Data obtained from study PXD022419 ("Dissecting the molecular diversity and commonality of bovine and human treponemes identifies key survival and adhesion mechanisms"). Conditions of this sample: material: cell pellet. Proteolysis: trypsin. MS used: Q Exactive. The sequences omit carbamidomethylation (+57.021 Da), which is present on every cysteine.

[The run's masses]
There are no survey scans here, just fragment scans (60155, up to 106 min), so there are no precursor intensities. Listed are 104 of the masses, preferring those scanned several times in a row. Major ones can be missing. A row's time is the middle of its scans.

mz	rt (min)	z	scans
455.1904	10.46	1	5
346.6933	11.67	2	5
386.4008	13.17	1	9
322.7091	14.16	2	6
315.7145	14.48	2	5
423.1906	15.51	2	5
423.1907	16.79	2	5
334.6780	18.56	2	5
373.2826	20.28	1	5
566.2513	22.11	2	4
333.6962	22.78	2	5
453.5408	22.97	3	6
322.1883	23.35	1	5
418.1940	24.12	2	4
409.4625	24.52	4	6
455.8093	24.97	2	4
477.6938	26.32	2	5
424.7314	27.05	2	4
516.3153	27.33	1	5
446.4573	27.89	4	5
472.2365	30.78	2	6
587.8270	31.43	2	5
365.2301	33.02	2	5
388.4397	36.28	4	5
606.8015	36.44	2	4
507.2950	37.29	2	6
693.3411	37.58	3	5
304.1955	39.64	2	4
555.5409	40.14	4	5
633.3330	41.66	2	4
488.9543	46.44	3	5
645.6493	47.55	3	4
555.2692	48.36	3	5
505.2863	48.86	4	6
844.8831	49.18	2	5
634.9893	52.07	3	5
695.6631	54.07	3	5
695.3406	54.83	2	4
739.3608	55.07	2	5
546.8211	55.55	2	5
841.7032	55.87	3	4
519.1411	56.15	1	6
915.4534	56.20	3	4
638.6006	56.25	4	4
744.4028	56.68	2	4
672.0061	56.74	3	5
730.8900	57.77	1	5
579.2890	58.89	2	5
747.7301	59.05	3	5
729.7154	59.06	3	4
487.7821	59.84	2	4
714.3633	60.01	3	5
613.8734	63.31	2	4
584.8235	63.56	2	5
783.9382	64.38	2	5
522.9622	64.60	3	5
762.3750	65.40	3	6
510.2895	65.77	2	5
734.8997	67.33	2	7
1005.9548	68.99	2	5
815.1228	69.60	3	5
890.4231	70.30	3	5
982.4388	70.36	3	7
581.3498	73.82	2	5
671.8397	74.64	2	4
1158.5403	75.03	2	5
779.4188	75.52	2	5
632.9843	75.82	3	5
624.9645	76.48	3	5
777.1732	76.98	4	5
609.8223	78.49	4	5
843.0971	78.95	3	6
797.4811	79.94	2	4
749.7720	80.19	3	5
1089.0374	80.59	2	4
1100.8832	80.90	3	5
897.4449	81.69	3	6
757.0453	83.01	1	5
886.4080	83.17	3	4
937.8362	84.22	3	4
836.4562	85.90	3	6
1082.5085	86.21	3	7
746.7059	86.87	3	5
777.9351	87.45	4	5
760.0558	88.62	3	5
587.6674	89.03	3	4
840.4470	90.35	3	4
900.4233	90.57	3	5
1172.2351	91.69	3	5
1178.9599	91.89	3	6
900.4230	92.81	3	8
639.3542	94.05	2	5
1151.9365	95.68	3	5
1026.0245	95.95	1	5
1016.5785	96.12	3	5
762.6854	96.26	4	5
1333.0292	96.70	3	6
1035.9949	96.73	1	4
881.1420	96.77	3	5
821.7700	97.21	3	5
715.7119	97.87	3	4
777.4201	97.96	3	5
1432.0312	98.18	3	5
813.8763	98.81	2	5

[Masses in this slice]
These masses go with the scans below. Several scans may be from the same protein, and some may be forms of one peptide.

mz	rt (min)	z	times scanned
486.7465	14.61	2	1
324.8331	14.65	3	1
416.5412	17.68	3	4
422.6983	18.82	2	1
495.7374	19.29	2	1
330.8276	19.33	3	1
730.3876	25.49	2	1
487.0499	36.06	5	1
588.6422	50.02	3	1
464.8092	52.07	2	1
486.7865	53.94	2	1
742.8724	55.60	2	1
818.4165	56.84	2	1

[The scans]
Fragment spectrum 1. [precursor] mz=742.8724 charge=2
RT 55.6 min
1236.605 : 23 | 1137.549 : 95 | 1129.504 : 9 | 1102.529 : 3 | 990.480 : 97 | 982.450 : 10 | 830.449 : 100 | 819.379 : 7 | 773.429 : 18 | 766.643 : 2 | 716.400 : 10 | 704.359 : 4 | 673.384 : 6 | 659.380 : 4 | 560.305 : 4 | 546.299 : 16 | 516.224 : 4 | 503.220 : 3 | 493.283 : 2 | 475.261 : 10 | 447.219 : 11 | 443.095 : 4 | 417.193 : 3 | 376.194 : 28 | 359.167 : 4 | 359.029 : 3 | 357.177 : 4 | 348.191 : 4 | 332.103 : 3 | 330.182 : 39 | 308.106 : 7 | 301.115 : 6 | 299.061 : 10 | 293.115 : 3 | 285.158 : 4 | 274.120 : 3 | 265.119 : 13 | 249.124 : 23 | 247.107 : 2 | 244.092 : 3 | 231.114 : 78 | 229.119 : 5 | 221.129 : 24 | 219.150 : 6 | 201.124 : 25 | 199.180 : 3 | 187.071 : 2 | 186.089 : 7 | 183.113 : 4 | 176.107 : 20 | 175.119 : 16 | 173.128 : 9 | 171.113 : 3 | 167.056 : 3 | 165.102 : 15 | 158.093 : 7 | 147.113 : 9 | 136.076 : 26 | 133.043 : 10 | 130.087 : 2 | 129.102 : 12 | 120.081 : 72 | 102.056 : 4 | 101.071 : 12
Ion assignments:
m/z 175.119: y1
m/z 376.194: y4
m/z 475.261: y5
m/z 546.299: y6
m/z 659.380: y7
m/z 716.400: y8
m/z 773.429: y9
m/z 830.449: y10
m/z 990.480: y11
m/z 1137.549: y12
m/z 1236.605: y13
m/z 249.124: b2
m/z 348.191: b3
m/z 158.093: y1-NH3
m/z 359.167: y4-NH3
m/z 231.114: b2-H2O
m/z 330.182: b3-H2O
m/z 221.129: a2
m/z 171.113: internal-GL
m/z 173.128: internal-TV-CO
m/z 183.113: internal-TV-H2O
m/z 201.124: internal-TV
m/z 285.158: internal-GGGL
m/z 308.106: internal-FC
m/z 332.103: internal-CGGG
m/z 120.081: Imm-F
m/z 133.043: Imm-C(cam)
Rank 1: FTVFCGGGLAVGGSR
Match confidence: secure, 99%
Other contenders: -

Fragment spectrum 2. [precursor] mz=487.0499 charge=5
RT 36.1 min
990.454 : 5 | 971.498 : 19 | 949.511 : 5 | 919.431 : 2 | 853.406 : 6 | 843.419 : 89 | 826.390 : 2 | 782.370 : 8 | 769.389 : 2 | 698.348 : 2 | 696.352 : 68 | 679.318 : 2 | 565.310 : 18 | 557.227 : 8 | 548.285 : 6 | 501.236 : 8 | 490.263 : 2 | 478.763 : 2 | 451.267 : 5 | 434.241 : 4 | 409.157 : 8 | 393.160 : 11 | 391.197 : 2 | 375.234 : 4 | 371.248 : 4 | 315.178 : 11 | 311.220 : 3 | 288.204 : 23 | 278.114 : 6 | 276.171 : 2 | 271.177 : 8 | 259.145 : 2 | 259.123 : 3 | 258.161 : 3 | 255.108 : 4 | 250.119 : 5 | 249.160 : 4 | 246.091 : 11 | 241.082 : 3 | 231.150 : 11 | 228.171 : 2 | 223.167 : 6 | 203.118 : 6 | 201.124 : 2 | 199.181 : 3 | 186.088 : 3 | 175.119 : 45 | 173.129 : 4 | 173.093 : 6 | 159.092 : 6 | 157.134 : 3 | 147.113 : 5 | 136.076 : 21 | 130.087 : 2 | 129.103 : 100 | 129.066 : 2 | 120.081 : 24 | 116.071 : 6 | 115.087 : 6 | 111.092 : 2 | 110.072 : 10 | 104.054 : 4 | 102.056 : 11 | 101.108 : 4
Ion assignments:
m/z 175.119: y1
m/z 288.204: y2
m/z 490.263: y4
m/z 782.370: y6
m/z 919.431: y7
m/z 478.763: b9²⁺
m/z 271.177: y2-NH3
m/z 157.134: a2
m/z 101.108: Imm-K
m/z 102.056: Imm-E
m/z 110.072: Imm-H
m/z 136.076: Imm-Y
Rank 1: IAENASIKEEEVKAHYESDLR
Match confidence: probable, 90%
Other contenders: -
Likely also present: KFMNYLR (2+), giving b2 276.171, y3 451.267, y4 565.310, y5 696.352, y6 843.419

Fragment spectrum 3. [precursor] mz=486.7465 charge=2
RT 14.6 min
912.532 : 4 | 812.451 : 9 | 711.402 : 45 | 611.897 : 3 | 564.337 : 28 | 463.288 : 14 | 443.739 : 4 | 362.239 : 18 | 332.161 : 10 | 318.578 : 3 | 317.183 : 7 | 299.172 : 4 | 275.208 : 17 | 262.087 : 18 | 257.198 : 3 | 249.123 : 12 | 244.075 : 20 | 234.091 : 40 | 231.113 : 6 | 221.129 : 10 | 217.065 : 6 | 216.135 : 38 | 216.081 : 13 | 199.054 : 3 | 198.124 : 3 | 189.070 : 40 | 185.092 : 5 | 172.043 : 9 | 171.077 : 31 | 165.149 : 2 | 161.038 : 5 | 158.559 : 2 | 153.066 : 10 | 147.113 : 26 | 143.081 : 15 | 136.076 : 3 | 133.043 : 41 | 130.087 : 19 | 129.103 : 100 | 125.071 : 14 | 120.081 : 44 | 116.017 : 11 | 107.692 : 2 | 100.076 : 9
Ion assignments:
m/z 147.113: y1
m/z 275.208: y2
m/z 362.239: y3
m/z 463.288: y4
m/z 564.337: y5
m/z 711.402: y6
m/z 812.451: y7
m/z 262.087: b2
m/z 129.103: y1-H2O
m/z 130.087: y1-NH3
m/z 257.198: y2-H2O
m/z 244.075: b2-H2O
m/z 133.043: a1
m/z 234.091: a2
m/z 198.124: internal-SK-H2O
m/z 216.135: internal-SK
m/z 221.129: internal-TF-CO
m/z 231.113: internal-TF-H2O
m/z 249.123: internal-TF
m/z 299.172: internal-TSK-H2O
m/z 317.183: internal-TSK
m/z 120.081: Imm-F
Rank 1: CTFTTSKK
Match confidence: secure, 99%
Other contenders: -

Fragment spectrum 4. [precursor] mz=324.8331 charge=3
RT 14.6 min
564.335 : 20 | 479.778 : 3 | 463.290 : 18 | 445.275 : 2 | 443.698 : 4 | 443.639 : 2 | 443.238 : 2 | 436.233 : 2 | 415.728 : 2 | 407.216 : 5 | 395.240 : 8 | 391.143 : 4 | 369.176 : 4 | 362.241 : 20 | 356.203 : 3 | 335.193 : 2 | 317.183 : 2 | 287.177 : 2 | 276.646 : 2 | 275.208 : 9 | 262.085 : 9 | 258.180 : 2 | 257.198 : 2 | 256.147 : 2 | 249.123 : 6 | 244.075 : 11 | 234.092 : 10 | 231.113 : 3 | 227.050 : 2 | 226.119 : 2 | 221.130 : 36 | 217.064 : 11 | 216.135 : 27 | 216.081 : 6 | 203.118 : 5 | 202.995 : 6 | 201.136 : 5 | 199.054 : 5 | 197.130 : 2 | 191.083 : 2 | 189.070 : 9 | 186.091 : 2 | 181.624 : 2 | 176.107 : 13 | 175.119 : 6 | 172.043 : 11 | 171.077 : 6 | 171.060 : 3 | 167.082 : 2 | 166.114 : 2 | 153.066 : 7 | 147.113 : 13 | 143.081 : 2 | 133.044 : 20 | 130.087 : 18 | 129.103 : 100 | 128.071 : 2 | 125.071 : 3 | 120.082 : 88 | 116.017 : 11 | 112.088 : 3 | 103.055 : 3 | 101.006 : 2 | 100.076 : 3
The same neutral mass as scan 3, in a different charge state and at about the same time. Recurring here: that scan's b2, y1, y2, y3, y4 and y5.
Ion assignments:
m/z 147.113: y1
m/z 275.208: y2
m/z 362.241: y3
m/z 181.624: y3²⁺
m/z 463.290: y4
m/z 564.335: y5
m/z 356.203: y6²⁺
m/z 262.085: b2
m/z 129.103: y1-H2O
m/z 130.087: y1-NH3
m/z 257.198: y2-H2O
m/z 258.180: y2-NH3
m/z 445.275: y4-H2O
m/z 244.075: b2-H2O
m/z 391.143: b3-H2O
m/z 133.044: a1
m/z 234.092: a2
m/z 216.135: internal-SK
m/z 221.130: internal-TF-CO
m/z 231.113: internal-TF-H2O
m/z 249.123: internal-TF
m/z 317.183: internal-TSK
m/z 120.082: Imm-F
Rank 1: CTFTTSKK
Match confidence: secure, 99%
Other contenders: -

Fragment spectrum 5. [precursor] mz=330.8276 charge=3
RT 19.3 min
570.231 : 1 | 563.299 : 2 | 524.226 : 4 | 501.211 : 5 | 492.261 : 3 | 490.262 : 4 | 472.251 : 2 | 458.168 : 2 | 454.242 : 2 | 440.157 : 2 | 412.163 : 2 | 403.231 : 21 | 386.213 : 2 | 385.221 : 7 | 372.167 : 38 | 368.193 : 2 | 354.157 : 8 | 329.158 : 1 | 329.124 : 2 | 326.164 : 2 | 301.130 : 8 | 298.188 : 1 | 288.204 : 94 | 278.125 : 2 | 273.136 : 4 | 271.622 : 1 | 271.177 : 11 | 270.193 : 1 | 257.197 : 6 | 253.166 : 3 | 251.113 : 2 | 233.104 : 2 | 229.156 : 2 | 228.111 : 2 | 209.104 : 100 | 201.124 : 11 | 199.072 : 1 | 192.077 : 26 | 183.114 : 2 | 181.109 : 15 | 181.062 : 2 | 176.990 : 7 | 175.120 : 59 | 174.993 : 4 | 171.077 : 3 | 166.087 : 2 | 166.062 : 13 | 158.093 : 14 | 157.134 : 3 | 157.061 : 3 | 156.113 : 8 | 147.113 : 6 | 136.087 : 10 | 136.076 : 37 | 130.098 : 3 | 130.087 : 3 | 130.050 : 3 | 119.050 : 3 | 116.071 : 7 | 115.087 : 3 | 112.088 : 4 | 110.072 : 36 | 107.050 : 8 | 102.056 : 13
Compared with scan 2, this peptide measures about 1440.75 Da lighter. Shared peaks include scan 2's y1, y2 and y4.
Ion assignments:
m/z 175.120: y1
m/z 288.204: y2
m/z 403.231: y3
m/z 490.262: y4
m/z 209.104: b2
m/z 372.167: b3
m/z 501.211: b4
m/z 158.093: y1-NH3
m/z 270.193: y2-H2O
m/z 271.177: y2-NH3
m/z 385.221: y3-H2O
m/z 472.251: y4-H2O
m/z 354.157: b3-H2O
m/z 570.231: b5-H2O
m/z 181.109: a2
m/z 273.136: internal-HY-CO
m/z 301.130: internal-HY
m/z 102.056: Imm-E
m/z 110.072: Imm-H
m/z 112.088: Imm-R-NH3
m/z 136.076: Imm-Y
Rank 1: AHYESDLR
Match confidence: secure, 99%
Other contenders: -

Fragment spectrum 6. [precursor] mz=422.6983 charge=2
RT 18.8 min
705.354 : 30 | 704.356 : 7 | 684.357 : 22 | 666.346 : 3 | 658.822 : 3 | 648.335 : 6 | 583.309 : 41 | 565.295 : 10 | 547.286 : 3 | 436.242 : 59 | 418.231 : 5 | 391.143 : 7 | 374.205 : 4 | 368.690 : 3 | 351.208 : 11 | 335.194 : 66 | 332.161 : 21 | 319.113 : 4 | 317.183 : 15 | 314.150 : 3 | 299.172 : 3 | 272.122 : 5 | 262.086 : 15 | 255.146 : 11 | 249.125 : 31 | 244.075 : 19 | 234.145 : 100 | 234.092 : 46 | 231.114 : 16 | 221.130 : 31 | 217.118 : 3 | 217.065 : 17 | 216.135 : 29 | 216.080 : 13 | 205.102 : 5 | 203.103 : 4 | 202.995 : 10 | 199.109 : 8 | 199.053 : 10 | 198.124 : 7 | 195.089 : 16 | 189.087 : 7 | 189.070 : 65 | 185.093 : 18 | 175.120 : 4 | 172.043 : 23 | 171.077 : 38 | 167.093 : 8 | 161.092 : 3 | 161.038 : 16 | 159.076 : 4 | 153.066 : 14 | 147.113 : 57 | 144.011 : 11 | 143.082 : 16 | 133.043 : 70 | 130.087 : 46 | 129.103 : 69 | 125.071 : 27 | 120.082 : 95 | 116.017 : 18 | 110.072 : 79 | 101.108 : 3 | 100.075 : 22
Compared with scan 4, this peptide measures about 128.10 Da lighter. Shared peaks include that scan's b2 and y1. Moved by the same mass: that scan's y3 to 234.145 (y2 here), y4 to 335.194 (y3 here), y5 to 436.242 (y4 here).
Ion assignments:
m/z 147.113: y1
m/z 234.145: y2
m/z 335.194: y3
m/z 436.242: y4
m/z 583.309: y5
m/z 684.357: y6
m/z 262.086: b2
m/z 129.103: y1-H2O
m/z 130.087: y1-NH3
m/z 216.135: y2-H2O
m/z 217.118: y2-NH3
m/z 317.183: y3-H2O
m/z 418.231: y4-H2O
m/z 565.295: y5-H2O
m/z 666.346: y6-H2O
m/z 244.075: b2-H2O
m/z 391.143: b3-H2O
m/z 133.043: a1
m/z 234.092: a2
m/z 161.092: internal-TS-CO
m/z 171.077: internal-TS-H2O
m/z 185.093: internal-TT-H2O
m/z 189.087: internal-TS
m/z 203.103: internal-TT
m/z 221.130: internal-TF-CO
m/z 231.114: internal-TF-H2O
m/z 249.125: internal-TF
m/z 101.108: Imm-K
m/z 120.082: Imm-F
Rank 1: CTFTTSK
Match confidence: secure, 99%
Other contenders: -

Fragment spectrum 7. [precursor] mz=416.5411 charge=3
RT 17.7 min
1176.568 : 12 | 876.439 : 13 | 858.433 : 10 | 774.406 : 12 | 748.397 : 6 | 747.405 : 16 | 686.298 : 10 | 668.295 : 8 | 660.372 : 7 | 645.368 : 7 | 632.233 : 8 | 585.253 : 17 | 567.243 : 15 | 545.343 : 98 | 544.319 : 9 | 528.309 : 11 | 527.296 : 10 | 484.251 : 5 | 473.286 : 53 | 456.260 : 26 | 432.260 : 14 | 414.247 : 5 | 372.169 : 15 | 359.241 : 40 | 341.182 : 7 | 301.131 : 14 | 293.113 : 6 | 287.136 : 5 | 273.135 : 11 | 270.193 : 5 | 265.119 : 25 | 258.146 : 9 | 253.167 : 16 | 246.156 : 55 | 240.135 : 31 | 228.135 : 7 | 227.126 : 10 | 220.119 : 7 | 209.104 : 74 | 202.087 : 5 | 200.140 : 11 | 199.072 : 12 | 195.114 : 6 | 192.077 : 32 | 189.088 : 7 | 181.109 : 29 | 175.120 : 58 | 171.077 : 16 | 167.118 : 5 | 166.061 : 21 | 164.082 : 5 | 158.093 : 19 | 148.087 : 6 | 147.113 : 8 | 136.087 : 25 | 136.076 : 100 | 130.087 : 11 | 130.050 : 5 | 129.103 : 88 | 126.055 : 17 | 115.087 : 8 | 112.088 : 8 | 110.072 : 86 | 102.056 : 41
Compared with scan 5, the neutral mass is about 257.14 Da heavier. Shared peaks include scan 5's b2 and b3. Shifted by that mass: that scan's y1 to 432.260 (y3 here), y2 to 545.343 (y4 here), y3 to 660.372 (y5 here), y4 to 747.405 (y6 here).
Ion assignments:
m/z 147.113: y1
m/z 432.260: y3
m/z 545.343: y4
m/z 660.372: y5
m/z 747.405: y6
m/z 876.439: y7
m/z 1176.568: y9
m/z 209.104: b2
m/z 372.169: b3
m/z 129.103: y1-H2O
m/z 130.087: y1-NH3
m/z 258.146: y2-H2O
m/z 414.247: y3-H2O
m/z 858.433: y7-H2O
m/z 181.109: a2
m/z 102.056: Imm-E
m/z 110.072: Imm-H
m/z 112.088: Imm-R-NH3
m/z 136.076: Imm-Y
Rank 1: AHYESDLREK
Match confidence: secure, 99%
Other contenders: -

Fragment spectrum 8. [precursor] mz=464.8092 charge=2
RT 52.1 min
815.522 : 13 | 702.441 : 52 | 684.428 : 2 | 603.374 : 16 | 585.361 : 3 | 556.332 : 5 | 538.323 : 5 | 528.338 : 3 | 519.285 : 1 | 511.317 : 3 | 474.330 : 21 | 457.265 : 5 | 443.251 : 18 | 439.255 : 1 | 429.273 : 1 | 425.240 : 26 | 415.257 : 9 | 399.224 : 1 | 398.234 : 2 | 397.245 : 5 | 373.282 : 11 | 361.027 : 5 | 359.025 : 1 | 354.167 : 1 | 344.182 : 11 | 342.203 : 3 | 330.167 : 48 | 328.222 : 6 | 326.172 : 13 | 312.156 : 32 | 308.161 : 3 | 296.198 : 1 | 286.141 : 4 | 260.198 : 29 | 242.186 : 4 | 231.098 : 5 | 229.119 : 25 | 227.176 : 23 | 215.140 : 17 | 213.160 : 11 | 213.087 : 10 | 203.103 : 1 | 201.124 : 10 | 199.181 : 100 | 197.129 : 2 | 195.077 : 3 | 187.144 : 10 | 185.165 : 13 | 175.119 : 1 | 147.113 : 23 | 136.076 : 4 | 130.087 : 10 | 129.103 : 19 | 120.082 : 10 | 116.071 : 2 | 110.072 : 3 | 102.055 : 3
Ion assignments:
m/z 147.113: y1
m/z 260.198: y2
m/z 373.282: y3
m/z 474.330: y4
m/z 603.374: y5
m/z 702.441: y6
m/z 815.522: y7
m/z 227.176: b2
m/z 556.332: b5
m/z 129.103: y1-H2O
m/z 130.087: y1-NH3
m/z 242.186: y2-H2O
m/z 585.361: y5-H2O
m/z 684.428: y6-H2O
m/z 538.323: b5-H2O
m/z 199.181: a2
m/z 528.338: a5
m/z 185.165: internal-IV-CO
m/z 187.144: internal-TL-CO
m/z 197.129: internal-TL-H2O
m/z 201.124: internal-VE-CO
m/z 203.103: internal-ET-CO
m/z 213.087: internal-ET-H2O
m/z 213.160: internal-IV
m/z 215.140: internal-TL
m/z 229.119: internal-VE
m/z 231.098: internal-ET
m/z 312.156: internal-VET-H2O
m/z 326.172: internal-ETL-H2O
m/z 328.222: internal-TLL
m/z 330.167: internal-VET
m/z 342.203: internal-IVE
m/z 344.182: internal-ETL
m/z 443.251: internal-IVET
m/z 457.265: internal-ETLL
m/z 102.055: Imm-E
Rank 1: IIVETLLK
Match confidence: secure, 99%
Other contenders: -

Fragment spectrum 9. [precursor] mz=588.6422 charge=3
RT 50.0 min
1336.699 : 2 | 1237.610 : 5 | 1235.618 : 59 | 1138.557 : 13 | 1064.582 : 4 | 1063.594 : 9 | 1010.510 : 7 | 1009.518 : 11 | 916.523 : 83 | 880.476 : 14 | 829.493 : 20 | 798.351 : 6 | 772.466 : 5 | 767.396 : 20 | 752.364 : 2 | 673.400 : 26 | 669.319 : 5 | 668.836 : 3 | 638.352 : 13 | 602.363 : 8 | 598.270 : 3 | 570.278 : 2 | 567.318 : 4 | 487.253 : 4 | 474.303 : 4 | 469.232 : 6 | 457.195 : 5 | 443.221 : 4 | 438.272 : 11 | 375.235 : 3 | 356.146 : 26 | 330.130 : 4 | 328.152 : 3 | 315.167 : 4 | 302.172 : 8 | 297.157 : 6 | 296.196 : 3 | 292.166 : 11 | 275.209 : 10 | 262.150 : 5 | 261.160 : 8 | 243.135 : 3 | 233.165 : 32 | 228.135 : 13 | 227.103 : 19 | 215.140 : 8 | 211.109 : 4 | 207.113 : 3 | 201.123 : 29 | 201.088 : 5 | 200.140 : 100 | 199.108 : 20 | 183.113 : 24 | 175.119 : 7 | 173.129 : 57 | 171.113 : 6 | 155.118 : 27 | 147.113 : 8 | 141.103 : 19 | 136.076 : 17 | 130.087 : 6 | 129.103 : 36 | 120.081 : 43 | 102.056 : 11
Ion assignments:
m/z 147.113: y1
m/z 275.209: y2
m/z 438.272: y3
m/z 567.318: y4
m/z 638.352: y5
m/z 767.396: y6
m/z 880.476: y7
m/z 1009.518: y8
m/z 1138.557: y9
m/z 1235.618: y10
m/z 668.836: y11²⁺
m/z 228.135: b2
m/z 315.167: b3
m/z 129.103: y1-H2O
m/z 130.087: y1-NH3
m/z 211.109: b2-NH3
m/z 297.157: b3-H2O
m/z 200.140: a2
m/z 302.172: internal-SIT
m/z 328.152: internal-TPE
m/z 330.130: internal-EAE
m/z 356.146: internal-PEE
m/z 457.195: internal-TPEE
m/z 469.232: internal-PEEI
m/z 598.270: internal-PEEIE
m/z 102.056: Imm-E
m/z 136.076: Imm-Y
Rank 1: NISITPEEIEAEYKK
Match confidence: secure, 99%
Other contenders: -
Likely also present: IFSGVAQVISR (2+), giving y1 175.119, b2 261.160, y2 262.150, y3 375.235, y4 474.303, y5 602.363, y6 673.400, y7 772.466, y8 829.493, y9 916.523, y10 1063.594

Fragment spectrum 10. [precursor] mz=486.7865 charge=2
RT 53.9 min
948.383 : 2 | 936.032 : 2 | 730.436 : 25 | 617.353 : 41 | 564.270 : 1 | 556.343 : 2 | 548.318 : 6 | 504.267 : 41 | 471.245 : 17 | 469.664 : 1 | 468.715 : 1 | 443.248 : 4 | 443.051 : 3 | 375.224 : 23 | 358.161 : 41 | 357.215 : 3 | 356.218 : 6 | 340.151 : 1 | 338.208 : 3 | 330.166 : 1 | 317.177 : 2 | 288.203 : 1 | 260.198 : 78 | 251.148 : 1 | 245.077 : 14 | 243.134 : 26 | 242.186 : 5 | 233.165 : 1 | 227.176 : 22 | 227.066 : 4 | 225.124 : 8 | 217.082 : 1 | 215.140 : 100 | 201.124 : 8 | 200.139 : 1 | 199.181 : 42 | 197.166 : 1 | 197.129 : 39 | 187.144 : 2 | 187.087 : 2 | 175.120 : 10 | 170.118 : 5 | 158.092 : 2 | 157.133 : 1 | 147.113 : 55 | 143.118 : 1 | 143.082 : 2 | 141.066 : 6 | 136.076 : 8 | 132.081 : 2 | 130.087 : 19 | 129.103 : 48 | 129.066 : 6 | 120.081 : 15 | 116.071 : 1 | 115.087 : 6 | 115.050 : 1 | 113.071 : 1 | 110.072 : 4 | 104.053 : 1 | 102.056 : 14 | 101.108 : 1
Ion assignments:
m/z 147.113: y1
m/z 260.198: y2
m/z 375.224: y3
m/z 504.267: y4
m/z 617.353: y5
m/z 730.436: y6
m/z 243.134: b2
m/z 356.218: b3
m/z 129.103: y1-H2O
m/z 130.087: y1-NH3
m/z 242.186: y2-H2O
m/z 357.215: y3-H2O
m/z 225.124: b2-H2O
m/z 338.208: b3-H2O
m/z 102.056: a1
m/z 215.140: a2
m/z 199.181: internal-LL-CO
m/z 217.082: internal-ED-CO
m/z 227.066: internal-ED-H2O
m/z 227.176: internal-LL
m/z 245.077: internal-ED
m/z 340.151: internal-IED-H2O
m/z 358.161: internal-IED
m/z 471.245: internal-LIED
m/z 101.108: Imm-K
Rank 1: ELLIEDLK
Match confidence: secure, 99%
Other contenders: -

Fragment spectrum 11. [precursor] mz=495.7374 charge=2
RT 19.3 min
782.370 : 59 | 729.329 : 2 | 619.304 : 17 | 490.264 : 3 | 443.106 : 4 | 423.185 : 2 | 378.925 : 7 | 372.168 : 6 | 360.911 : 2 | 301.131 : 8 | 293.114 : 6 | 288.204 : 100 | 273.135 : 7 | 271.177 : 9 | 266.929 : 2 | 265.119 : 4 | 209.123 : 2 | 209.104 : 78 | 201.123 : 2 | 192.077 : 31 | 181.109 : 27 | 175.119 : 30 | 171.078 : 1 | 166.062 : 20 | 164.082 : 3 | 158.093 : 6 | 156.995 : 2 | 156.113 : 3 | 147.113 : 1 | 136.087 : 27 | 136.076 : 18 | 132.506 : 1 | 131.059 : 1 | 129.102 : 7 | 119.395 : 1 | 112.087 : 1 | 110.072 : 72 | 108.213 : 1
The same neutral mass as scan 5, in a different charge state and at about the same time. The peaks in common include that scan's b2, b3, y1, y2 and y4.
Ion assignments:
m/z 175.119: y1
m/z 288.204: y2
m/z 490.264: y4
m/z 619.304: y5
m/z 782.370: y6
m/z 209.104: b2
m/z 372.168: b3
m/z 158.093: y1-NH3
m/z 271.177: y2-NH3
m/z 181.109: a2
m/z 265.119: internal-YE-CO
m/z 273.135: internal-HY-CO
m/z 293.114: internal-YE
m/z 301.131: internal-HY
m/z 110.072: Imm-H
m/z 112.087: Imm-R-NH3
m/z 136.076: Imm-Y
Rank 1: AHYESDLR
Match confidence: secure, 99%
Other contenders: -

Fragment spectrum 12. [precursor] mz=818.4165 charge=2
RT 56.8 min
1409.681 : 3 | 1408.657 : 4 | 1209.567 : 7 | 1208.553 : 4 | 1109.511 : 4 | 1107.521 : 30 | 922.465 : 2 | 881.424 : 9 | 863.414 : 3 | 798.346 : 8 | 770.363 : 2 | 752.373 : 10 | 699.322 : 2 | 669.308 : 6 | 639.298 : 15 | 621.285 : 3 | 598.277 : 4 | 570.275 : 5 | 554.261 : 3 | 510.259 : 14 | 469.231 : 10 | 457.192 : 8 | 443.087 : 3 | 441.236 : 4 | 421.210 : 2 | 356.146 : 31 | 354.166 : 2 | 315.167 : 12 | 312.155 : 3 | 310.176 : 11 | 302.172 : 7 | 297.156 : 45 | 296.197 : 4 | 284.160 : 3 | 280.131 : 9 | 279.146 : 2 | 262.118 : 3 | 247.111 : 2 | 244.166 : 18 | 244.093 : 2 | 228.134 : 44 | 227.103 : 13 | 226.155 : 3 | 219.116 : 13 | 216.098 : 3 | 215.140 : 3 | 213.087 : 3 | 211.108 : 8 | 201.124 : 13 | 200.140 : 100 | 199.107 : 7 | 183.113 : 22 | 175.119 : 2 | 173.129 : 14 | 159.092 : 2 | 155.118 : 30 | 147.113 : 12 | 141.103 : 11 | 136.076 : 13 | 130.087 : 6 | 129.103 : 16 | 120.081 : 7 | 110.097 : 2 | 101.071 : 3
Compared with scan 9, the neutral mass is about 128.09 Da lighter. Recurring here: scan 9's b2, b3 and y1. Shifted by that mass: that scan's y5 to 510.259 (y4 here), y6 to 639.298 (y5 here), y7 to 752.373 (y6 here), y8 to 881.424 (y7 here), y10 to 1107.521 (y9 here).
Ion assignments:
m/z 147.113: y1
m/z 310.176: y2
m/z 510.259: y4
m/z 639.298: y5
m/z 752.373: y6
m/z 881.424: y7
m/z 1107.521: y9
m/z 554.261: y9²⁺
m/z 1208.553: y10
m/z 1408.657: y12
m/z 228.134: b2
m/z 315.167: b3
m/z 129.103: y1-H2O
m/z 130.087: y1-NH3
m/z 421.210: y3-H2O
m/z 621.285: y5-H2O
m/z 863.414: y7-H2O
m/z 211.108: b2-NH3
m/z 297.156: b3-H2O
m/z 200.140: a2
m/z 173.129: internal-IS-CO
m/z 183.113: internal-IS-H2O
m/z 199.107: internal-TP
m/z 201.124: internal-IS
m/z 215.140: internal-IT
m/z 227.103: internal-PE
m/z 284.160: internal-SIT-H2O
m/z 302.172: internal-SIT
m/z 356.146: internal-PEE
m/z 441.236: internal-ITPE
m/z 457.192: internal-TPEE
m/z 469.231: internal-PEEI
m/z 669.308: internal-PEEIEA
m/z 136.076: Imm-Y
Rank 1: NISITPEEIEAEYK
Match confidence: secure, 99%
Other contenders: -

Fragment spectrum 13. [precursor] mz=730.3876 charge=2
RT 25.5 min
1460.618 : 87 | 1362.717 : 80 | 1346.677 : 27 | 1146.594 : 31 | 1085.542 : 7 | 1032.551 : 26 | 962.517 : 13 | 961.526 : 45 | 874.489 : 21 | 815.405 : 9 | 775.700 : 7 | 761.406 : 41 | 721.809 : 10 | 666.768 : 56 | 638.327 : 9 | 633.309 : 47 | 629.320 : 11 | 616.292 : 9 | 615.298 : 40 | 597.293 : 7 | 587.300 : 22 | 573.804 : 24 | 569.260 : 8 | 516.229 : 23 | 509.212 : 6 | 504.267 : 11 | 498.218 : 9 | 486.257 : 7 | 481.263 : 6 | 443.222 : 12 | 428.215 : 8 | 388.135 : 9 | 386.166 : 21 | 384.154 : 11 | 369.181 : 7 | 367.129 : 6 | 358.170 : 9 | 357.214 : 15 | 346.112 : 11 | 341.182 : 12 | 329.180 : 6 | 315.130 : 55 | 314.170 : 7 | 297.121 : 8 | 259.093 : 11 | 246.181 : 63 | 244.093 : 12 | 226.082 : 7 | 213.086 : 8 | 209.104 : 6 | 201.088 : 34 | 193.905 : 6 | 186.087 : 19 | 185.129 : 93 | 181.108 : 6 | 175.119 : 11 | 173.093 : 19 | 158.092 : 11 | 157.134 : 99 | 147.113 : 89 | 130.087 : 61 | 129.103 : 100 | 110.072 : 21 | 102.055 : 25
Ion assignments:
m/z 147.113: y1
m/z 246.181: y2
m/z 504.267: y4
m/z 633.309: y5
m/z 761.406: y6
m/z 874.489: y7
m/z 961.526: y8
m/z 481.263: y8²⁺
m/z 1032.551: y9
m/z 1146.594: y10
m/z 573.804: y10²⁺
m/z 638.327: y11²⁺
m/z 1346.677: y12
m/z 185.129: b2
m/z 314.170: b3
m/z 428.215: b4
m/z 1085.542: b10
m/z 129.103: y1-H2O
m/z 130.087: y1-NH3
m/z 357.214: y3-H2O
m/z 486.257: y4-H2O
m/z 615.298: y5-H2O
m/z 629.320: y11-H2O²⁺
m/z 569.260: b6-NH3
m/z 157.134: a2
m/z 158.092: internal-NA-CO
m/z 173.093: internal-AE-CO
m/z 186.087: internal-NA
m/z 201.088: internal-AE
m/z 226.082: internal-EN-H2O
m/z 244.093: internal-EN
m/z 259.093: internal-EE
m/z 297.121: internal-AEN-H2O
m/z 315.130: internal-AEN
m/z 386.166: internal-AENA
m/z 388.135: internal-EEE
m/z 516.229: internal-KEEE
m/z 102.055: Imm-E
Rank 1: IAENASIKEEEVK
Match confidence: secure, 99%
Other contenders: -

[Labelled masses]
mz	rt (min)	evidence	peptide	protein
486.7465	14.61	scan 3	CTFTTSKK	tig
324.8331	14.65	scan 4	CTFTTSKK	tig
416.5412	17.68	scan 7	AHYESDLREK	tig
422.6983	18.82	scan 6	CTFTTSK	tig
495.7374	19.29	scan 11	AHYESDLR	tig
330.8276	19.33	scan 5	AHYESDLR	tig
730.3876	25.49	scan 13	IAENASIKEEEVK	tig
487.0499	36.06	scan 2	IAENASIKEEEVKAHYESDLR	tig
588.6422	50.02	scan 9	NISITPEEIEAEYKK	tig
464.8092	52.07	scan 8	IIVETLLK	tig
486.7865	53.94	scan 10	ELLIEDLK	tig
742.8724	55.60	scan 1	FTVFCGGGLAVGGSR	Outer membrane protein (A0AAE6M8T3)
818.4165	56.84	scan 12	NISITPEEIEAEYK	tig

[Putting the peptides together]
- Scans 2, 3, 4, 5, 6, 7, 8, 9, 10, 11, 12 and 13: 10 peptides of Trigger factor (tig, A0AAE6M8H5, Treponema phagedenis). These scans cover residues 375-382, 385-430 and 442-449 of its 463 residues.